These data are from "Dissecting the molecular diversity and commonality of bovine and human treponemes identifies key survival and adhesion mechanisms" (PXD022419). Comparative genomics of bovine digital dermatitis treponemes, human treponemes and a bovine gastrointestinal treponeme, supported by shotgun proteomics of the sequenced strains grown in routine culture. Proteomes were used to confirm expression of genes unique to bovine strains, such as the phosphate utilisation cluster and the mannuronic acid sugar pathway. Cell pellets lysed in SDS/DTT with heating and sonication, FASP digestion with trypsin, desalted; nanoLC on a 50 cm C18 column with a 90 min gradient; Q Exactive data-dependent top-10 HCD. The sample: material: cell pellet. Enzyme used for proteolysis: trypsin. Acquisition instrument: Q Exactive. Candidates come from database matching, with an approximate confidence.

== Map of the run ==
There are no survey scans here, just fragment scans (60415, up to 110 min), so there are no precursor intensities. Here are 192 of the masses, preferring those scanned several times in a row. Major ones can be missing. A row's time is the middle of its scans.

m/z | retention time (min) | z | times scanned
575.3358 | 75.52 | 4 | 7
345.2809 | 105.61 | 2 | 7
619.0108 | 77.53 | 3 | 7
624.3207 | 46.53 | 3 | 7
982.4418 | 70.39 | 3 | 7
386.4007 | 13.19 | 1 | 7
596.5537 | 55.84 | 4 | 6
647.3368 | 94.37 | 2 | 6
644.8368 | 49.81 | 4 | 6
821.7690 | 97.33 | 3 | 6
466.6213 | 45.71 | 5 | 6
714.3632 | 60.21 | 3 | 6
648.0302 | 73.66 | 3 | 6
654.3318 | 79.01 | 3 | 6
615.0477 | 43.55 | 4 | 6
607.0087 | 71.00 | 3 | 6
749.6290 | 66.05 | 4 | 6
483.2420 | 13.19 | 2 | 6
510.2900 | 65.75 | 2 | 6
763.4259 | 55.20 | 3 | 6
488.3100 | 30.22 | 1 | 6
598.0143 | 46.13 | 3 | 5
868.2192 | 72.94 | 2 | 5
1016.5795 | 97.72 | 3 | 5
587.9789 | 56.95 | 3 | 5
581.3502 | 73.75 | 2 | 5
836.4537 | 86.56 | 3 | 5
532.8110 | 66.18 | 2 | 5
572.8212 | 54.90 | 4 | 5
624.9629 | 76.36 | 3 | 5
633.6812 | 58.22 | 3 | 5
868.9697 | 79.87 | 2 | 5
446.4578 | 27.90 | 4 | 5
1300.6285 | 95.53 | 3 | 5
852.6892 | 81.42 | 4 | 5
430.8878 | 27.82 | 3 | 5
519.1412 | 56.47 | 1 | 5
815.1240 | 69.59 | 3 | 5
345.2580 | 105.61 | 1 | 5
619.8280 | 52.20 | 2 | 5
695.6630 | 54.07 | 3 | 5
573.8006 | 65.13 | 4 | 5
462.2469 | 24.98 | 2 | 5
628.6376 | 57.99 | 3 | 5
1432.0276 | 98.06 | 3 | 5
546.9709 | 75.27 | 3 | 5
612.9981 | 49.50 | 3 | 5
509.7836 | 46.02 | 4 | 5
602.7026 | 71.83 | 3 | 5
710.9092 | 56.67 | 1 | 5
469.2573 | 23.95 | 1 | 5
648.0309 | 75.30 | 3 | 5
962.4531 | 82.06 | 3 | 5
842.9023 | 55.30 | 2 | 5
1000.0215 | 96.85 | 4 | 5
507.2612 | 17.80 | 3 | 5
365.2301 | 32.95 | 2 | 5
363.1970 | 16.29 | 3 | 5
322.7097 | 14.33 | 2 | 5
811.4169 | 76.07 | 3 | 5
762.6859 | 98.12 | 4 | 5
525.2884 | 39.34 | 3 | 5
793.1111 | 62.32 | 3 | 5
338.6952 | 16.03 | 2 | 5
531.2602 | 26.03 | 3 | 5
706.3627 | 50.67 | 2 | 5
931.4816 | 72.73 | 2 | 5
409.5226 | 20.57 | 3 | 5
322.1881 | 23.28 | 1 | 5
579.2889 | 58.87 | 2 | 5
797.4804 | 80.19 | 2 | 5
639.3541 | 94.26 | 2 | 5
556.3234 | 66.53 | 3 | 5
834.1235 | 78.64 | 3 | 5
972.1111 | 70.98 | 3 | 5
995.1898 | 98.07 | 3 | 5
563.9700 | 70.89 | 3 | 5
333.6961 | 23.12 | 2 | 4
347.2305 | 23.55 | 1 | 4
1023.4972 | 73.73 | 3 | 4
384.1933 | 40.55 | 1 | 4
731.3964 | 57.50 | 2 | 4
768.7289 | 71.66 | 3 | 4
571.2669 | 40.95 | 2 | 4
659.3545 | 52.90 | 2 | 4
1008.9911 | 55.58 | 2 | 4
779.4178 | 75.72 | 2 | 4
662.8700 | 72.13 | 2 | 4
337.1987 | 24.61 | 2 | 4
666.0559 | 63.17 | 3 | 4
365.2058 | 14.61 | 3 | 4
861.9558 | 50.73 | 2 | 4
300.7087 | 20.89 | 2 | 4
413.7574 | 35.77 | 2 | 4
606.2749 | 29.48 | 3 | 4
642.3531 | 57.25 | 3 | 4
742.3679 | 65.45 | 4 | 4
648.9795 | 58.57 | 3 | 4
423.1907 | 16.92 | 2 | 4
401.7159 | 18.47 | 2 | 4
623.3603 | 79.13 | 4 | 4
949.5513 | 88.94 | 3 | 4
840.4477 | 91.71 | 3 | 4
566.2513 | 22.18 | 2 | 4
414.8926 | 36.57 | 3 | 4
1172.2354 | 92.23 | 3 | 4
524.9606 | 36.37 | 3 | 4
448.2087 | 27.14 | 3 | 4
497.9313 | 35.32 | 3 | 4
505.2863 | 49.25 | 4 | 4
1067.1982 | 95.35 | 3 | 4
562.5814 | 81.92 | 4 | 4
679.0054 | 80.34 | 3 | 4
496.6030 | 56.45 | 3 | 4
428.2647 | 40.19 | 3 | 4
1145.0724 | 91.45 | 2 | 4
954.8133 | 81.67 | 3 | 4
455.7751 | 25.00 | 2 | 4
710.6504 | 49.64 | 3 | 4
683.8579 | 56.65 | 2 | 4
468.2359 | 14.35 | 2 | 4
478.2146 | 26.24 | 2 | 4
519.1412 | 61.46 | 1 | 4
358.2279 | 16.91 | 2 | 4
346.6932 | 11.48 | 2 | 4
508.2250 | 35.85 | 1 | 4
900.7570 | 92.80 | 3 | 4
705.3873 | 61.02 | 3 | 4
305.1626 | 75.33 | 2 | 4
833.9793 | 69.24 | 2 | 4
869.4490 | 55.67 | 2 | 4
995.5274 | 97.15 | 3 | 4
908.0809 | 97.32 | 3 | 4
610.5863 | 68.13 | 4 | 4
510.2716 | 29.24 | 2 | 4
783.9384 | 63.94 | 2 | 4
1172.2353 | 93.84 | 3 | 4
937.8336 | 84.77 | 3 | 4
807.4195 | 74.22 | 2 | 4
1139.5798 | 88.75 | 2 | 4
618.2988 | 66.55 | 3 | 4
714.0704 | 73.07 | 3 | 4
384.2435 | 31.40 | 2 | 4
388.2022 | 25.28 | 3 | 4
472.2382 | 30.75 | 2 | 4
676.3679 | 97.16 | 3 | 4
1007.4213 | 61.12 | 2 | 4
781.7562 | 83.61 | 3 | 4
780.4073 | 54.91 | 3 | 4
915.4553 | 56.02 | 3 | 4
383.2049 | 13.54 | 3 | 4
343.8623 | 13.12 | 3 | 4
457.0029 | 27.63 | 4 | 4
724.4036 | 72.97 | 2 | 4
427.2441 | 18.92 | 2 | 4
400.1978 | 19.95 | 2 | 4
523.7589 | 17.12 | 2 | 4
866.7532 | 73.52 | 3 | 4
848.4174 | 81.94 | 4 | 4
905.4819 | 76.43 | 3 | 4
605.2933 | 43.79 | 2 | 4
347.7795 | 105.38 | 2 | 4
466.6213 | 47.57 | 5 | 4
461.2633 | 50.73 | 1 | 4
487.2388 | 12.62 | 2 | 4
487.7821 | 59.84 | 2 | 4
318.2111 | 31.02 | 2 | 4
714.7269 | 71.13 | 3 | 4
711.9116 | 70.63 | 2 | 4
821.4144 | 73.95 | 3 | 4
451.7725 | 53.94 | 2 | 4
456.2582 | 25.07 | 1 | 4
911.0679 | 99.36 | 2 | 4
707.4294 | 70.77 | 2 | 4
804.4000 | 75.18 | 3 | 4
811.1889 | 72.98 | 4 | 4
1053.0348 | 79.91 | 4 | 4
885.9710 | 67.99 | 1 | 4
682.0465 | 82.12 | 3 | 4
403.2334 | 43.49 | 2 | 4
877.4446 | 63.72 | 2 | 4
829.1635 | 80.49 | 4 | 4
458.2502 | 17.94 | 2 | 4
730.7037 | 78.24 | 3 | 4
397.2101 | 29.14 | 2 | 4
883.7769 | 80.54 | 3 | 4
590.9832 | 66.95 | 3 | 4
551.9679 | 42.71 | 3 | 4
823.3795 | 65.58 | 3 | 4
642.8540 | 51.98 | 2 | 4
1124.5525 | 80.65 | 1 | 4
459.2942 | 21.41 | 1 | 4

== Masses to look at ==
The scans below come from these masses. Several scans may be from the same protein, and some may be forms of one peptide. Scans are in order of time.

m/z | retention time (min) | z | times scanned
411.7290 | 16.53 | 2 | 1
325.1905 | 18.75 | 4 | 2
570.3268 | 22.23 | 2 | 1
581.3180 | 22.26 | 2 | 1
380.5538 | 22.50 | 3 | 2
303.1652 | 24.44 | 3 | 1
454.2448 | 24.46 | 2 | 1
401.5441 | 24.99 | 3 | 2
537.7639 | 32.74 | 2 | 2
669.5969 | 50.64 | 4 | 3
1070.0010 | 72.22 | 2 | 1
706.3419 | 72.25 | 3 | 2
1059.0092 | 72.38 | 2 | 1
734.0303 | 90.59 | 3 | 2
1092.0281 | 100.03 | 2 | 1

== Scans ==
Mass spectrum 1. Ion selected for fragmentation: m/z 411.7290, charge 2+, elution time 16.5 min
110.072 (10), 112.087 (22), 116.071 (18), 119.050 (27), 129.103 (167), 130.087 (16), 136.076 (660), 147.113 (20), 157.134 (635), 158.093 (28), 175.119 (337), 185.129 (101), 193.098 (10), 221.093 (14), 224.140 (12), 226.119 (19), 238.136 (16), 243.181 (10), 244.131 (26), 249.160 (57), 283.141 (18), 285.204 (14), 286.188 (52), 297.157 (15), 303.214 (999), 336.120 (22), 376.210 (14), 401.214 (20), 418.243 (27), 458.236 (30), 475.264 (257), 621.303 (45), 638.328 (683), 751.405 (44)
Ion assignments: 175.12 = y1 +R, 303.21 = y2 +K, 418.24 = y3 +D, 475.26 = y4 +G, 238.14 = y4++, 638.33 = y5 +Y, 751.41 = y6 +L, 376.21 = y6++, 185.13 = b2 +AL, 158.09 = y1-NH3, 285.20 = y2-H2O, 286.19 = y2-NH3, 401.21 = y3-NH3, 458.24 = y4-NH3, 621.30 = y5-NH3, 157.13 = a2, 193.10 = YG-CO internal, 221.09 = YG internal, 244.13 = DK internal, 336.12 = YGD internal, 112.09 = R-NH3 immonium, 136.08 = Y immonium
Candidates:
- ALYGDKR | 0.99

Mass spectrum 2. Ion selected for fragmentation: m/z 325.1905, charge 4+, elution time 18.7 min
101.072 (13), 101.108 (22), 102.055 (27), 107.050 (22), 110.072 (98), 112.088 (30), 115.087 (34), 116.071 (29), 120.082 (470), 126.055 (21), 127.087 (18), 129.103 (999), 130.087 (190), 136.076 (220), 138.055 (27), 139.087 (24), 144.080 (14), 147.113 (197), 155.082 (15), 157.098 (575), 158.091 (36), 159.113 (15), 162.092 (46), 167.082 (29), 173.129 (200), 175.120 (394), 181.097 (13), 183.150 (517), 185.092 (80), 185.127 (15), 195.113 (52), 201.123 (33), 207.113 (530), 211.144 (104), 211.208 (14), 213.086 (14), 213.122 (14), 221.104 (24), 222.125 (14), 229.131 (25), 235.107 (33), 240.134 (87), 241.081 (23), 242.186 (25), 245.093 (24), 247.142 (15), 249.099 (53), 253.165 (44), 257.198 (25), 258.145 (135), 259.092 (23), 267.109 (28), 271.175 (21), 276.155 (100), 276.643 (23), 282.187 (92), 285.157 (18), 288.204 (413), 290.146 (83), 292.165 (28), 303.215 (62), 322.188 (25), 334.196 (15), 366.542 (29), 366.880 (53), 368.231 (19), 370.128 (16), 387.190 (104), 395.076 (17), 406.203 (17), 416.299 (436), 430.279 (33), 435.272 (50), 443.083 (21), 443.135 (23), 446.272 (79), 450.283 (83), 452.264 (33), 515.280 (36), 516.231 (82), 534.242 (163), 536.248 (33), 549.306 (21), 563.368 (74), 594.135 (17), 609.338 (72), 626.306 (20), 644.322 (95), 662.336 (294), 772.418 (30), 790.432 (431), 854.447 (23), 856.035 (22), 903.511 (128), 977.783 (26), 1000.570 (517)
Ion assignments: 147.11 = y1 +K, 276.16 = y2 +E, 534.24 = y4 +EE, 662.34 = y5 +K, 790.43 = y6 +K, 903.51 = y7 +I, 452.26 = y7++, 1000.57 = y8 +P, 334.20 = y8+++, 549.31 = y9++ +P, 366.54 = y9+++, 201.12 = b2 +IS, 129.10 = y1-H2O, 130.09 = y1-NH3, 258.15 = y2-H2O, 387.19 = y3-H2O, 516.23 = y4-H2O, 644.32 = y5-H2O, 772.42 = y6-H2O, 173.13 = a2, 515.28 = KKEE internal, 101.11 = K immonium, 102.06 = E immonium
Candidates:
- ISPPIKKEEEK | 0.99

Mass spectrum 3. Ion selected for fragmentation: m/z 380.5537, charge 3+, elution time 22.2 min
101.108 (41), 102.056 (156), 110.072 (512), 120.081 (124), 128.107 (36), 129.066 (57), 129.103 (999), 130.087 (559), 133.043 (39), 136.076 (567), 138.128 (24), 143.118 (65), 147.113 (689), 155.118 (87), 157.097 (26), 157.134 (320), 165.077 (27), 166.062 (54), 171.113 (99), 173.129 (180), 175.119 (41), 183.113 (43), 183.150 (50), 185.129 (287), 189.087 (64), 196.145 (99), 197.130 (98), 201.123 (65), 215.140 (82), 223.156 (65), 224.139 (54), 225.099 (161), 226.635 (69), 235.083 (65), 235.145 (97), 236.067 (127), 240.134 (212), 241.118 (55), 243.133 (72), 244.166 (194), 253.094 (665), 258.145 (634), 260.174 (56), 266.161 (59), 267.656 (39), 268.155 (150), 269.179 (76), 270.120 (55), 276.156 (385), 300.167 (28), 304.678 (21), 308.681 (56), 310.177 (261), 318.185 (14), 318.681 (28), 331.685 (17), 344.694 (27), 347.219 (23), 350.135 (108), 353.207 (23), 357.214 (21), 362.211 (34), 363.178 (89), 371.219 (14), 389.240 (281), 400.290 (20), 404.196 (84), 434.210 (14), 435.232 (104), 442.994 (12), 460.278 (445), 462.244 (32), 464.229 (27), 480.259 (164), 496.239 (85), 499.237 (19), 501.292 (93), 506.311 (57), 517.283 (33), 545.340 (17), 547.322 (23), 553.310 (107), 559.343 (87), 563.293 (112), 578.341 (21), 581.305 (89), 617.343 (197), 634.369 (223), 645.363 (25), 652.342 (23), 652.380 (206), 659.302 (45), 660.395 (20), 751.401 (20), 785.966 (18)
Ion assignments: 147.11 = y1 +K, 276.16 = y2 +E, 389.24 = y3 +L, 460.28 = y4 +A, 559.34 = y5 +V, 660.40 = y6 +T, 253.09 = b2 +DH, 480.26 = b4 +KV, 581.31 = b5 +T, 129.10 = y1-H2O, 130.09 = y1-NH3, 258.15 = y2-H2O, 235.08 = b2-H2O, 363.18 = b3-H2O, 462.24 = b4-H2O, 563.29 = b5-H2O, 331.69 = b6-H2O++, 225.10 = a2, 553.31 = a5, 143.12 = VA-CO internal, 157.13 = AL-CO internal, 171.11 = VA internal, 173.13 = VT-CO internal, 183.11 = VT-H2O internal, 185.13 = AL internal, 201.12 = VT internal, 215.14 = LE-CO internal, 243.13 = LE internal, 266.16 = HK internal, 101.11 = K immonium, 102.06 = E immonium, 110.07 = H immonium
Candidates:
- DHKVTVALEK | 0.99

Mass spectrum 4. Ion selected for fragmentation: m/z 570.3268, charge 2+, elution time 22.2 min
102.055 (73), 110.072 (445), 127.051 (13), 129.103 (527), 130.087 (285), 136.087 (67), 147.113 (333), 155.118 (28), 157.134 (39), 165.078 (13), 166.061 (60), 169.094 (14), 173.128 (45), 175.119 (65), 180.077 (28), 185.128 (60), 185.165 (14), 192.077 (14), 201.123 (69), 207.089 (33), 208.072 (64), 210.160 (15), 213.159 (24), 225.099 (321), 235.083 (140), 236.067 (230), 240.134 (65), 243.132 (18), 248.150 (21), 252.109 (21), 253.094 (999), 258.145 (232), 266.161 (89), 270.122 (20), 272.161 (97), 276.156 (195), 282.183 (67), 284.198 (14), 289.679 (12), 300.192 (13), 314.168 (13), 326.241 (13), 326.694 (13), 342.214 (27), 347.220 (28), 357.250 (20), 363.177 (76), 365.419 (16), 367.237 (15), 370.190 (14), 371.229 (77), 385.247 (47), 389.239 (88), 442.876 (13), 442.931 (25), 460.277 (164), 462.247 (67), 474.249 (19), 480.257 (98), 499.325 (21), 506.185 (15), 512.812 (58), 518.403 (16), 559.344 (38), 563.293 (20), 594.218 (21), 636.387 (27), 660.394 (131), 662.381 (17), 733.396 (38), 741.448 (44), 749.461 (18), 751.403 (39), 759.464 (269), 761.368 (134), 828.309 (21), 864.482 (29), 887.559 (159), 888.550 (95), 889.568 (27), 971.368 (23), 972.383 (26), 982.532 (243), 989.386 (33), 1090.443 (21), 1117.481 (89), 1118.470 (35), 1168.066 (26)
Same neutral mass as scan 3, in a different charge state and at about the same time. Shared peaks include scan 3's b2, b4, y1, y2, y3, y4, y5 and y6.
Ion assignments: 147.11 = y1 +K, 276.16 = y2 +E, 389.24 = y3 +L, 460.28 = y4 +A, 559.34 = y5 +V, 660.39 = y6 +T, 759.46 = y7 +V, 887.56 = y8 +K, 512.81 = y9++ +H, 253.09 = b2 +DH, 480.26 = b4 +KV, 129.10 = y1-H2O, 130.09 = y1-NH3, 258.15 = y2-H2O, 371.23 = y3-H2O, 741.45 = y7-H2O, 235.08 = b2-H2O, 363.18 = b3-H2O, 462.25 = b4-H2O, 563.29 = b5-H2O, 733.40 = b7-H2O, 225.10 = a2, 157.13 = AL-CO internal, 173.13 = VT-CO internal, 185.13 = AL internal, 201.12 = VT internal, 243.13 = LE internal, 266.16 = HK internal, 272.16 = TVA internal, 282.18 = VTV-H2O internal, 284.20 = VAL internal, 300.19 = VTV internal, 385.25 = TVAL internal, 102.06 = E immonium, 110.07 = H immonium
Candidates:
- DHKVTVALEK | 0.99

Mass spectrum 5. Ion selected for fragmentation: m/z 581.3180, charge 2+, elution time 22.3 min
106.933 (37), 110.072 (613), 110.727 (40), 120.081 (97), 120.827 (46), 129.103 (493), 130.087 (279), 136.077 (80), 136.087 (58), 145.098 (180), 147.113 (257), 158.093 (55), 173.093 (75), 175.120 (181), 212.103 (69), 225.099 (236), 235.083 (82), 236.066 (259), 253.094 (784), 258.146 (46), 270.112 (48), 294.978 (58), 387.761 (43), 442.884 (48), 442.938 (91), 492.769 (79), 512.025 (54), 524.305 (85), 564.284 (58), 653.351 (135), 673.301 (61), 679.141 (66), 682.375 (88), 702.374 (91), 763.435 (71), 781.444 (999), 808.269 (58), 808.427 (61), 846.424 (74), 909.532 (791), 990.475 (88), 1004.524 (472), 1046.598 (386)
Relative to scan 3, the neutral mass is about 21.98 Da heavier. The peaks in common include scan 3's b2 and y1. Moved by the same mass: that scan's y6 to 682.38.
Ion assignments: 147.11 = y1 +K, 682.38 = y6, 781.44 = y7 +V, 909.53 = y8 +K, 1046.60 = y9 +H, 253.09 = b2 +DH, 129.10 = y1-H2O, 130.09 = y1-NH3, 763.44 = y7-H2O, 235.08 = b2-H2O, 564.28 = b5-NH3, 225.10 = a2, 110.07 = H immonium
Candidates:
- DHKVTVALEK with a sodium ion in place of a proton (+21.982 Da); the site is not settled | 0.90

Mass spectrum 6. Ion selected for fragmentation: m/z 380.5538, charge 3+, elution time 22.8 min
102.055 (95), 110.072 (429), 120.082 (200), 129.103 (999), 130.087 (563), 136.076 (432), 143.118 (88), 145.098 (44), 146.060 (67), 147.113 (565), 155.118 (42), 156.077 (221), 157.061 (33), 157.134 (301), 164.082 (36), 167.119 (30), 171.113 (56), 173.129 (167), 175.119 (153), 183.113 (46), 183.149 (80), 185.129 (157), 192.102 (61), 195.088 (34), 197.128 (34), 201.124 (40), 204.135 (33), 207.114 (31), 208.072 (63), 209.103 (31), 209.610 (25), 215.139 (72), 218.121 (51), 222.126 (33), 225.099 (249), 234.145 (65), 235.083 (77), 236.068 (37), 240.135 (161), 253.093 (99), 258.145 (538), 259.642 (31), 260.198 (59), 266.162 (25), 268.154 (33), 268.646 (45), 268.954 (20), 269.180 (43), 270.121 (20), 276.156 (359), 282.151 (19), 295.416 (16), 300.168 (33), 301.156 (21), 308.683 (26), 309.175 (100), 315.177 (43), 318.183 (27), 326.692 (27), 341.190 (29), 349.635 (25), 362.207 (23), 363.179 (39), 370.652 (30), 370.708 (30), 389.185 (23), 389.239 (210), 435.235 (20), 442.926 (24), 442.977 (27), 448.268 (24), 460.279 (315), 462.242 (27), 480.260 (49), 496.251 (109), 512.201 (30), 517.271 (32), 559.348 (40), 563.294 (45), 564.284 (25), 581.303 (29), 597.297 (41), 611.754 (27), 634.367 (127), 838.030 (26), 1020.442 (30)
The same precursor as scan 3. Shared peaks include that scan's b2, b4, b5, y1, y2, y3, y4 and y5.
Ion assignments: 147.11 = y1 +K, 276.16 = y2 +E, 389.24 = y3 +L, 460.28 = y4 +A, 559.35 = y5 +V, 253.09 = b2 +DH, 480.26 = b4 +KV, 581.30 = b5 +T, 129.10 = y1-H2O, 130.09 = y1-NH3, 258.15 = y2-H2O, 222.13 = y4-NH3++, 235.08 = b2-H2O, 363.18 = b3-H2O, 462.24 = b4-H2O, 563.29 = b5-H2O, 564.28 = b5-NH3, 282.15 = b5-H2O++, 225.10 = a2, 143.12 = VA-CO internal, 157.13 = AL-CO internal, 171.11 = VA internal, 173.13 = VT-CO internal, 183.11 = VT-H2O internal, 185.13 = AL internal, 201.12 = VT internal, 266.16 = HK internal, 102.06 = E immonium, 110.07 = H immonium
Candidates:
- DHKVTVALEK | 0.99

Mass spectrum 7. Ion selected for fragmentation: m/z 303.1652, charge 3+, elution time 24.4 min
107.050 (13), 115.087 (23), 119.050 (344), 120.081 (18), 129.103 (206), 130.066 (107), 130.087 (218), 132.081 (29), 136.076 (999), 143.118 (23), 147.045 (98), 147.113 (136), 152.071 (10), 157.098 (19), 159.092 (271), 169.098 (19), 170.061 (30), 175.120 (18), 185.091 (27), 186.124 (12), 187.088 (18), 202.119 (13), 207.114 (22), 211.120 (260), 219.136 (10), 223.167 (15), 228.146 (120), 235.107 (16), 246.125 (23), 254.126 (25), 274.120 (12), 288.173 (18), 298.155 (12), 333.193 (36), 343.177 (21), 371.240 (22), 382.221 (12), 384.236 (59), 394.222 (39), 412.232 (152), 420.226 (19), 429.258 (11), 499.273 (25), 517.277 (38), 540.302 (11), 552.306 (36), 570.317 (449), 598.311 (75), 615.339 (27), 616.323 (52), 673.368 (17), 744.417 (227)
Ion assignments: 147.11 = y1 +K, 333.19 = y2 +W, 420.23 = y3 +S, 517.28 = y4 +P, 744.42 = y6 +AR, 235.11 = b2 +YA, 129.10 = y1-H2O, 130.09 = y1-NH3, 207.11 = a2, 157.10 = PS-CO internal, 185.09 = PS internal, 228.15 = AR internal, 246.13 = SW-CO internal, 274.12 = SW internal, 412.23 = ARPS internal, 136.08 = Y immonium, 159.09 = W immonium
Candidates:
- YARPSWK | 0.99

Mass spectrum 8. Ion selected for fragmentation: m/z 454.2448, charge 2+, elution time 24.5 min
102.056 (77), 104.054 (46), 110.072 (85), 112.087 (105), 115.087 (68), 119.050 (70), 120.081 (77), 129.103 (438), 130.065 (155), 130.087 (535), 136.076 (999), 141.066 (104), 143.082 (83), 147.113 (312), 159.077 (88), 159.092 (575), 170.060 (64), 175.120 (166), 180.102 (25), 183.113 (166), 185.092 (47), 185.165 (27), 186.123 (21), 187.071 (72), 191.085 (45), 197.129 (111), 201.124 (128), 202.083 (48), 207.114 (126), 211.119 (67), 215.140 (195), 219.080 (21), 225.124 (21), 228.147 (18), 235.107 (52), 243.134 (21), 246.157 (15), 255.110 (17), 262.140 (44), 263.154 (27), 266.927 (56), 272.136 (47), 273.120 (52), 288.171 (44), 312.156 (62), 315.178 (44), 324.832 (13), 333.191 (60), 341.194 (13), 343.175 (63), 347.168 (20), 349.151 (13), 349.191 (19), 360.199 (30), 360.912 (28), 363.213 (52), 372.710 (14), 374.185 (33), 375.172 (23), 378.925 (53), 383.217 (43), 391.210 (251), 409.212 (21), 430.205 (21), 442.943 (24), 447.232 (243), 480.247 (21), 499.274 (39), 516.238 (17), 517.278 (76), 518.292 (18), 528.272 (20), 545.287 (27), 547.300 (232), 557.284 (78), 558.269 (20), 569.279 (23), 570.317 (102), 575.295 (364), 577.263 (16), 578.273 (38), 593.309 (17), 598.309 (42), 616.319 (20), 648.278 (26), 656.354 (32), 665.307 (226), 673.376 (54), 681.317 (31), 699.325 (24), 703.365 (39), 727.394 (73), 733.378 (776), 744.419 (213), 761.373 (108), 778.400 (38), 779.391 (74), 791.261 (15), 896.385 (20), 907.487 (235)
Same neutral mass as scan 7, at another charge and at about the same time. Recurring here: that scan's b2, y1, y2, y4 and y6.
Ion assignments: 147.11 = y1 +K, 333.19 = y2 +W, 517.28 = y4 +PS, 673.38 = y5 +R, 744.42 = y6 +A, 372.71 = y6++, 235.11 = b2 +YA, 391.21 = b3 +R, 575.30 = b5 +PS, 761.37 = b6 +W, 129.10 = y1-H2O, 130.09 = y1-NH3, 656.35 = y5-NH3, 727.39 = y6-NH3, 374.19 = b3-NH3, 557.28 = b5-H2O, 558.27 = b5-NH3, 207.11 = a2, 363.21 = a3, 547.30 = a5, 733.38 = a6, 185.09 = PS internal, 228.15 = AR internal, 341.19 = RPS internal, 112.09 = R-NH3 immonium, 136.08 = Y immonium, 159.09 = W immonium
Candidates:
- YARPSWK | 0.99

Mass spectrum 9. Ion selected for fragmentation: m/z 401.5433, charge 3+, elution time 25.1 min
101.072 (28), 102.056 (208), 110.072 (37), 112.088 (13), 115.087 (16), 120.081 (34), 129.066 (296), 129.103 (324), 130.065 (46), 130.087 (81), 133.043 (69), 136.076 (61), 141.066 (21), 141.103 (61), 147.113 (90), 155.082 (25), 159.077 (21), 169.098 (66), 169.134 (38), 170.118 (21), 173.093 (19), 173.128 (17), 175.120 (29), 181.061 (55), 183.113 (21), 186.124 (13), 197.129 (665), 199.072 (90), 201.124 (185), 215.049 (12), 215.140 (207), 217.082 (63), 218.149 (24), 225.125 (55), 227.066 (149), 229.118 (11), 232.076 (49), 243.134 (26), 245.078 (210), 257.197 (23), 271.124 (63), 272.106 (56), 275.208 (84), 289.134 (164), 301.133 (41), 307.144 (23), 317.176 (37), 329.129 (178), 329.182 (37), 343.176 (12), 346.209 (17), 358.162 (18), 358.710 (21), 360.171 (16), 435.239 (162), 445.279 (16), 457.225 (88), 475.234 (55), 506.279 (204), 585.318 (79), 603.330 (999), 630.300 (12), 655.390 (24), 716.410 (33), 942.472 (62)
Ion assignments: 147.11 = y1 +K, 275.21 = y2 +K, 435.24 = y3 +C(+57.02), 506.28 = y4 +A, 603.33 = y5 +P, 716.41 = y6 +L, 358.71 = y6++, 243.13 = b2 +EI, 129.10 = y1-H2O, 130.09 = y1-NH3, 257.20 = y2-H2O, 942.47 = y8-H2O, 225.13 = b2-H2O, 102.06 = a1, 215.14 = a2, 329.13 = PAC(+57.02) internal, 358.16 = IED internal, 360.17 = AC(+57.02)K internal, 457.23 = PAC(+57.02)K internal, 133.04 = C(cam) immonium
Candidates:
- EIEDLPAC(+57.02)KK | 0.99

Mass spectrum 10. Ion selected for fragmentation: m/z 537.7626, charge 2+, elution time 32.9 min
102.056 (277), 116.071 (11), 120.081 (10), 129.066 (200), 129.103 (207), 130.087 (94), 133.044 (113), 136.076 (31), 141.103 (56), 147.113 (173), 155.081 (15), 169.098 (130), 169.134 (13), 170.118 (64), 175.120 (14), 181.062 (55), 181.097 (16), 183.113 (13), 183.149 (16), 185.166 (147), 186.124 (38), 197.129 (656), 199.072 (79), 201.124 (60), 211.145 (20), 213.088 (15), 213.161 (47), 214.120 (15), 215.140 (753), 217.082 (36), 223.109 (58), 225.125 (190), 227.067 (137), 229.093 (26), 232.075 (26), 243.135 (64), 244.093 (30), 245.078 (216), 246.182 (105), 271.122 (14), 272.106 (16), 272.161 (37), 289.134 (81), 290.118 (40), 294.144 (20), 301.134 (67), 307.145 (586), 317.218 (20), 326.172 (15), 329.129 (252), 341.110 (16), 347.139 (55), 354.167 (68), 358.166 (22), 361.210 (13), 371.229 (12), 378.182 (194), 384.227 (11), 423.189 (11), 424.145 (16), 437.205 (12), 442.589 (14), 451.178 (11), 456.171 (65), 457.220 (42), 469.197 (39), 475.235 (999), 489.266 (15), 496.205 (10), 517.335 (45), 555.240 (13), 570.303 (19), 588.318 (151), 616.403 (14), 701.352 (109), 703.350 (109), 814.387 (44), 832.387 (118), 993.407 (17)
Compared with scan 9, the neutral mass is about 128.10 Da lighter. The peaks in common include that scan's b2 and y1. Moved by the same mass: that scan's y3 to 307.15 (y2 here), y4 to 378.18 (y3 here), y5 to 475.24 (y4 here), y6 to 588.32 (y5 here).
Ion assignments: 147.11 = y1 +K, 307.15 = y2 +C(+57.02), 378.18 = y3 +A, 475.24 = y4 +P, 588.32 = y5 +L, 703.35 = y6 +D, 832.39 = y7 +E, 243.14 = b2 +EI, 129.10 = y1-H2O, 130.09 = y1-NH3, 289.13 = y2-H2O, 290.12 = y2-NH3, 814.39 = y7-H2O, 225.13 = b2-H2O, 354.17 = b3-H2O, 469.20 = b4-H2O, 102.06 = a1, 215.14 = a2, 141.10 = PA-CO internal, 169.10 = PA internal, 183.15 = LP-CO internal, 211.15 = LP internal, 217.08 = ED-CO internal, 227.07 = ED-H2O internal, 232.08 = AC(+57.02) internal, 245.08 = ED internal, 326.17 = DLP internal, 329.13 = PAC(+57.02) internal, 133.04 = C(cam) immonium
Candidates:
- EIEDLPAC(+57.02)K | 0.99

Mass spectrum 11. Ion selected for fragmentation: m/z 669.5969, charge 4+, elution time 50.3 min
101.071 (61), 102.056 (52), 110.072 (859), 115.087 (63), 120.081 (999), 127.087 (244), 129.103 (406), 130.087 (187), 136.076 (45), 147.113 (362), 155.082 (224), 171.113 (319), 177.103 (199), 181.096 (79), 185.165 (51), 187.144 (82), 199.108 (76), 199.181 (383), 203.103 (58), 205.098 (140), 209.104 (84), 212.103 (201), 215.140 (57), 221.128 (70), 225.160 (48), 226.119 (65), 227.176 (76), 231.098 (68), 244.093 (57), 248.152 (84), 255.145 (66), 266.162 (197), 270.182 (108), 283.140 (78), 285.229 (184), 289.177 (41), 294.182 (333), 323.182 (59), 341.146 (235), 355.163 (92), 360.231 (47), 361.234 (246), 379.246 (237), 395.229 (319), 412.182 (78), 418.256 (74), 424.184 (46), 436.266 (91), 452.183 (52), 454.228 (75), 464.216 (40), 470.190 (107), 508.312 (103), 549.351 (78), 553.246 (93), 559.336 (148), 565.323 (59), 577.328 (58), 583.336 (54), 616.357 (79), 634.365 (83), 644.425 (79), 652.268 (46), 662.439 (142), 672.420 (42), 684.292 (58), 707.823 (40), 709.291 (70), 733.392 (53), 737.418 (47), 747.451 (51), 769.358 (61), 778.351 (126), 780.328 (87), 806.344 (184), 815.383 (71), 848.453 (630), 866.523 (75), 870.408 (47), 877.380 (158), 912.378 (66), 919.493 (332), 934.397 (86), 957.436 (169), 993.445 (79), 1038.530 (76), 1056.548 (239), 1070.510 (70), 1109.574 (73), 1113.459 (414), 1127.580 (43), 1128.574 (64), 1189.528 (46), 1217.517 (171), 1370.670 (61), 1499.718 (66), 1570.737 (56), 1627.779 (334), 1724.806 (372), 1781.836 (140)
Ion assignments: 147.11 = y1 +K, 294.18 = y2 +F, 395.23 = y3 +T, 508.31 = y4 +I, 848.45 = y7 +PNE, 919.49 = y8 +A, 1056.55 = y9 +H, 1127.58 = y10 +A, 1370.67 = y12 +DQ, 1499.72 = y13 +E, 1570.74 = y14 +A, 1627.78 = y15 +G, 1724.81 = y16 +P, 1781.84 = y17 +G, 266.16 = b2 +HK, 379.25 = b3 +I, 127.09 = b3+++, 289.18 = b5++ +PT, 747.45 = b7 +IG, 129.10 = y1-H2O, 130.09 = y1-NH3, 733.39 = y6-H2O, 1038.53 = y9-H2O, 1109.57 = y10-H2O, 248.15 = b2-H2O, 361.23 = b3-H2O, 559.34 = b5-H2O, 672.42 = b6-H2O, 155.08 = GP internal, 171.11 = IG internal, 177.10 = GF-CO internal, 181.10 = PT-H2O internal, 187.14 = TI-CO internal, 199.11 = PT internal, 205.10 = GF internal, 209.10 = AH internal, 212.10 = PN internal, 215.14 = TI internal, 226.12 = PGA internal, 244.09 = DQ internal, 283.14 = APN internal, 341.15 = PNE internal, 355.16 = PGAE internal, 412.18 = APNE internal, 454.23 = PNEI internal, 470.19 = PGAED internal, 101.07 = Q immonium, 102.06 = E immonium, 110.07 = H immonium, 120.08 = F immonium
Candidates:
- HKIPTIGFGPGAEDQAHAPNEITFK | 0.99
Likely interfering peptide: IISGGPMMGMSMK/2 at m/z 670.32, with 227.18 = b2, 553.25 = y5, 684.29 = y6, 912.38 = y8, 1113.46 = y11

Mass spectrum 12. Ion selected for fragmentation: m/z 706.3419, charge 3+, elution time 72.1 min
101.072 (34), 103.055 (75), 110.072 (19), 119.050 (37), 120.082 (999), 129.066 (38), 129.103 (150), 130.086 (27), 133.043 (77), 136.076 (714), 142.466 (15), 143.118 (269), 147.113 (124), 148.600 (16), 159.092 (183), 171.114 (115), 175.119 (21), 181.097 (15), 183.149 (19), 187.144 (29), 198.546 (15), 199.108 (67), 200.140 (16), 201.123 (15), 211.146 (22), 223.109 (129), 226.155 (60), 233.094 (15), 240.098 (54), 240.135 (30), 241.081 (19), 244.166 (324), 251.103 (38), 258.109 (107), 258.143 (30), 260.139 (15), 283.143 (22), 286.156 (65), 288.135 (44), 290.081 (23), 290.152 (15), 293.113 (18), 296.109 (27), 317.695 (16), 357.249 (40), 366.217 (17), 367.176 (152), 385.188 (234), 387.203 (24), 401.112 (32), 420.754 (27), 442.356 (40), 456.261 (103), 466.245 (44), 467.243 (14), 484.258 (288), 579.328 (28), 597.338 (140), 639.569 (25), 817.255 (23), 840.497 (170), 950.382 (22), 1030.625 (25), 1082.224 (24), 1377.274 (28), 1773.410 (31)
Ion assignments: 147.11 = y1 +K, 244.17 = y2 +P, 357.25 = y3 +I, 840.50 = y7, 420.75 = y7++, 171.11 = b2 +GL, 258.14 = b3 +S, 129.10 = y1-H2O, 130.09 = y1-NH3, 226.16 = y2-H2O, 240.14 = b3-H2O, 143.12 = a2, 181.10 = PT-H2O internal, 183.15 = IP-CO internal, 199.11 = PT internal, 201.12 = LS internal, 211.15 = IP internal, 223.11 = SY-CO internal, 233.09 = SY-H2O internal, 240.10 = EQ-H2O internal, 251.10 = SY internal, 258.11 = EQ internal, 260.14 = TW-CO internal, 286.16 = WV internal, 288.14 = TW internal, 290.08 = EC(+57.02) internal, 293.11 = YE internal, 367.18 = PTW-H2O internal, 385.19 = PTW internal, 387.20 = TWV internal, 484.26 = PTWV internal, 597.34 = PTWVI internal, 101.07 = Q immonium, 120.08 = F immonium, 133.04 = C(cam) immonium, 136.08 = Y immonium, 159.09 = W immonium
Candidates:
- GLSYEQEC(+57.02)YFPTWVIPK | 0.90

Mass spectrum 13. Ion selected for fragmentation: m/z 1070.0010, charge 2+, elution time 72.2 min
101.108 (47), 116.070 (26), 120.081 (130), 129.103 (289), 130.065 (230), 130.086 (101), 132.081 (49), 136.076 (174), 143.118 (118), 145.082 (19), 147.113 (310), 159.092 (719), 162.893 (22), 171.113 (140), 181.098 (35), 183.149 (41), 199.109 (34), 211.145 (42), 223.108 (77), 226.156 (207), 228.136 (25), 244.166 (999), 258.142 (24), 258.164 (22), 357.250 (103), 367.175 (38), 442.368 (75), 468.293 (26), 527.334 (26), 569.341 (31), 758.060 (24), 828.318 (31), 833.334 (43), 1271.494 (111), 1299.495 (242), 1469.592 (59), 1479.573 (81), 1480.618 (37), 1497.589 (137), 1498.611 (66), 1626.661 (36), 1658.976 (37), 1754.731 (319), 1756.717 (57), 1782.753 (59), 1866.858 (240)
Ion assignments: 147.11 = y1 +K, 244.17 = y2 +P, 357.25 = y3 +I, 171.11 = b2 +GL, 258.14 = b3 +S, 1299.50 = b10, 1497.59 = b12 +PT, 1782.75 = b14 +WV, 129.10 = y1-H2O, 130.09 = y1-NH3, 226.16 = y2-H2O, 1479.57 = b12-H2O, 143.12 = a2, 181.10 = PT-H2O internal, 183.15 = IP-CO internal, 199.11 = PT internal, 211.15 = IP internal, 101.11 = K immonium, 120.08 = F immonium, 136.08 = Y immonium, 159.09 = W immonium
Candidates:
- GLSYEQEC(+57.02)YFPTWVIPK and a sodium ion in place of a proton (+21.982 Da), position not fixed by the fragments | 0.40

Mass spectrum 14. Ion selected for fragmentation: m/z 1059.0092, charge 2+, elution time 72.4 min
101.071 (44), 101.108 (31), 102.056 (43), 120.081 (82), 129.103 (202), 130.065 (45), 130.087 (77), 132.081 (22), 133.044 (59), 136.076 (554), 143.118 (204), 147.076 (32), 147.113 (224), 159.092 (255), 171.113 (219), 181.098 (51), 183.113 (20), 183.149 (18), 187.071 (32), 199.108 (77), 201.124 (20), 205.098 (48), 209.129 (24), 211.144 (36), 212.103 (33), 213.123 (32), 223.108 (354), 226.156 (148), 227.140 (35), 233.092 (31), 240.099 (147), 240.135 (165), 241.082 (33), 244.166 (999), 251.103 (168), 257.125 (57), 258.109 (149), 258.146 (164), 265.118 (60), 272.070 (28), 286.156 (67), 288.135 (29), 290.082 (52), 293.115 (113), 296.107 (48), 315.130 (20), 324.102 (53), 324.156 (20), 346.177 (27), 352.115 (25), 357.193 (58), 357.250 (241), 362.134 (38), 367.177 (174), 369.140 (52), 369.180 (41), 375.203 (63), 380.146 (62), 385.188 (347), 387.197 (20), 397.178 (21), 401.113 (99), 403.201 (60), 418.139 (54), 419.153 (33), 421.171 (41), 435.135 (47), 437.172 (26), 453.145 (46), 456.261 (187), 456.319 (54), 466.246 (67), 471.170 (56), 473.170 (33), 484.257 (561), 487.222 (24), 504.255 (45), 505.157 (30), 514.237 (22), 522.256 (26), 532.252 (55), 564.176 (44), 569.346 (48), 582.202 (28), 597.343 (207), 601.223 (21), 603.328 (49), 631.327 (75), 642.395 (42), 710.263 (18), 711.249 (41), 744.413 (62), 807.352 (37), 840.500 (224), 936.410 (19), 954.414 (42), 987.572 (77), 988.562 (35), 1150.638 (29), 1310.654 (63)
Same neutral mass as scan 12, in a different charge state and at about the same time. Shared peaks include that scan's b2, b3, y1, y2, y3 and y7.
Ion assignments: 147.11 = y1 +K, 244.17 = y2 +P, 357.25 = y3 +I, 456.32 = y4 +V, 642.40 = y5 +W, 840.50 = y7 +PT, 987.57 = y8 +F, 1150.64 = y9 +Y, 1310.65 = y10 +C(+57.02), 171.11 = b2 +GL, 258.15 = b3 +S, 807.35 = b7, 129.10 = y1-H2O, 130.09 = y1-NH3, 226.16 = y2-H2O, 227.14 = y2-NH3, 240.14 = b3-H2O, 403.20 = b4-H2O, 143.12 = a2, 181.10 = PT-H2O internal, 183.11 = LS-H2O internal, 183.15 = IP-CO internal, 199.11 = PT internal, 201.12 = LS internal, 211.14 = IP internal, 223.11 = SY-CO internal, 233.09 = SY-H2O internal, 240.10 = EQ-H2O internal, 251.10 = SY internal, 258.11 = EQ internal, 265.12 = YE-CO internal, 272.07 = EC(+57.02)-H2O internal, 286.16 = WV internal, 288.14 = TW internal, 290.08 = EC(+57.02) internal, 293.12 = YE internal, 296.11 = C(+57.02)Y-CO internal, 324.10 = C(+57.02)Y internal, 346.18 = FPT internal, 362.13 = SYE-H2O internal, 367.18 = PTW-H2O internal, 380.15 = SYE internal, 385.19 = PTW internal, 418.14 = QEC(+57.02) internal, 421.17 = YEQ internal, 435.14 = EC(+57.02)Y-H2O internal, 453.15 = EC(+57.02)Y internal, 471.17 = C(+57.02)YF internal, 484.26 = PTWV internal, 597.34 = PTWVI internal, 101.07 = Q immonium, 101.11 = K immonium, 102.06 = E immonium, 120.08 = F immonium, 133.04 = C(cam) immonium, 136.08 = Y immonium, 159.09 = W immonium
Candidates:
- GLSYEQEC(+57.02)YFPTWVIPK | 0.99

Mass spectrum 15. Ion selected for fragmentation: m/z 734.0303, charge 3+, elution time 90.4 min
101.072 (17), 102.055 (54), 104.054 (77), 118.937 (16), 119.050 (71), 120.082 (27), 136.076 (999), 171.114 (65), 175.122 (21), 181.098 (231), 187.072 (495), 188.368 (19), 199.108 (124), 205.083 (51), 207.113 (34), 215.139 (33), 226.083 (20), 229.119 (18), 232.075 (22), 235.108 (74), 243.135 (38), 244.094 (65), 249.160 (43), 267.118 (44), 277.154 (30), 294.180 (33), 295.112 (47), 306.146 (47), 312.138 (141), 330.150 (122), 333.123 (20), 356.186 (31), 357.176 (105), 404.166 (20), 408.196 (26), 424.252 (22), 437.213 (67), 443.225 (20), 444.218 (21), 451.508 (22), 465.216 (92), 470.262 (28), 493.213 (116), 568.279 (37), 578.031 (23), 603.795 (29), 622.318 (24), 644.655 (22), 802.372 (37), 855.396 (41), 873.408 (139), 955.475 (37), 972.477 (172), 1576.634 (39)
Ion assignments: 205.08 = y2 +EG, 244.09 = b2 +QD, 357.18 = b3 +L, 470.26 = b4 +I, 802.37 = b7 +TC(+57.02)A, 873.41 = b8 +A, 972.48 = b9 +V, 187.07 = y2-H2O, 226.08 = b2-H2O, 855.40 = b8-H2O, 101.07 = a1, 171.11 = AV internal, 181.10 = PT-H2O internal, 199.11 = PT internal, 207.11 = YA-CO internal, 215.14 = IT internal, 229.12 = DL internal, 232.08 = C(+57.02)A internal, 235.11 = YA internal, 243.14 = IE internal, 249.16 = YI-CO internal, 267.12 = MY-CO internal, 277.15 = YI internal, 295.11 = MY internal, 306.15 = YAA internal, 312.14 = PTM-H2O internal, 330.15 = PTM internal, 333.12 = TC(+57.02)A internal, 408.20 = MYI internal, 493.21 = PTMY internal, 102.06 = E immonium, 104.05 = M immonium, 136.08 = Y immonium
Candidates:
- QDLITC(+57.02)AAVYAALPTMYIEG | 0.90

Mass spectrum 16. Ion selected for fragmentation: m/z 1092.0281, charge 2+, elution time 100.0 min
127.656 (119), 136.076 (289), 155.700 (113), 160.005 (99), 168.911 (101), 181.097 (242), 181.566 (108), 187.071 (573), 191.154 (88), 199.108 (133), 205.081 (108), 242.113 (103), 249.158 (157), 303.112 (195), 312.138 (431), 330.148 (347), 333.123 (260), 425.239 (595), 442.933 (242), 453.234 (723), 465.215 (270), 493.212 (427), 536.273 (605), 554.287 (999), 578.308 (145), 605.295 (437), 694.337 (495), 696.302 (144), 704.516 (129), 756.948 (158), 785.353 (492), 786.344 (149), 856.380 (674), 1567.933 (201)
Relative to scan 15, the neutral mass is about 17.03 Da lighter. The peaks in common include scan 15's y2. Shifted by that mass: scan 15's b4 to 453.23, b7 to 785.35, b8 to 856.38.
Ion assignments: 205.08 = y2 +EG, 453.23 = b4, 554.29 = b5 +T, 785.35 = b7 +C(+57.02)A, 856.38 = b8 +A, 187.07 = y2-H2O, 536.27 = b5-H2O, 696.30 = b6-H2O, 425.24 = a4, 181.10 = PT-H2O internal, 199.11 = PT internal, 303.11 = C(+57.02)AA internal, 312.14 = PTM-H2O internal, 330.15 = PTM internal, 333.12 = TC(+57.02)A internal, 493.21 = PTMY internal, 136.08 = Y immonium
Candidates:
- (-17.03)-QDLITC(+57.02)AAVYAALPTMYIEG | 0.90

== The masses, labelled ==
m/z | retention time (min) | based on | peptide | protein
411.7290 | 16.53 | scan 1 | ALYGDKR | ygeY
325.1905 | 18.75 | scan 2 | ISPPIKKEEEK | ygeY
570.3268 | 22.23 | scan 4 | DHKVTVALEK | ygeY
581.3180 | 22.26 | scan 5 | DHKVTVALEK + a sodium ion in place of a proton (+21.982 Da) (site open) | ygeY
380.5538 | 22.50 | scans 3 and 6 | DHKVTVALEK | ygeY
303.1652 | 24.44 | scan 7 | YARPSWK | ygeY
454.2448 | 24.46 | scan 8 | YARPSWK | ygeY
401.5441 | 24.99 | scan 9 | EIEDLPAC(+57.02)KK | ygeY
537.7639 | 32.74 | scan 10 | EIEDLPAC(+57.02)K | ygeY
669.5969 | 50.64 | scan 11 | HKIPTIGFGPGAEDQAHAPNEITFK | ygeY
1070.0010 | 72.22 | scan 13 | GLSYEQEC(+57.02)YFPTWVIPK with a sodium ion in place of a proton (+21.982 Da); the site is not settled (only a guess) | ygeY, if the peptide is right
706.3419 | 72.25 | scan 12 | GLSYEQEC(+57.02)YFPTWVIPK | ygeY
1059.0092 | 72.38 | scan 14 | GLSYEQEC(+57.02)YFPTWVIPK | ygeY
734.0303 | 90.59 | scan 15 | QDLITC(+57.02)AAVYAALPTMYIEG | ygeY
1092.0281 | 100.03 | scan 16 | (-17.03)-QDLITC(+57.02)AAVYAALPTMYIEG | ygeY

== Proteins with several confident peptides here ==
- Scans 1, 2, 3, 4, 5, 6, 7, 8, 9, 10, 11, 12, 14, 15 and 16: 9 peptides of Putative peptidase (ygeY, A0A0B7GUD4, Treponema phagedenis). These scans cover residues 300-309, 319-352, 356-373 and 396-440 of its 440 residues. Scan 13 may belong here too.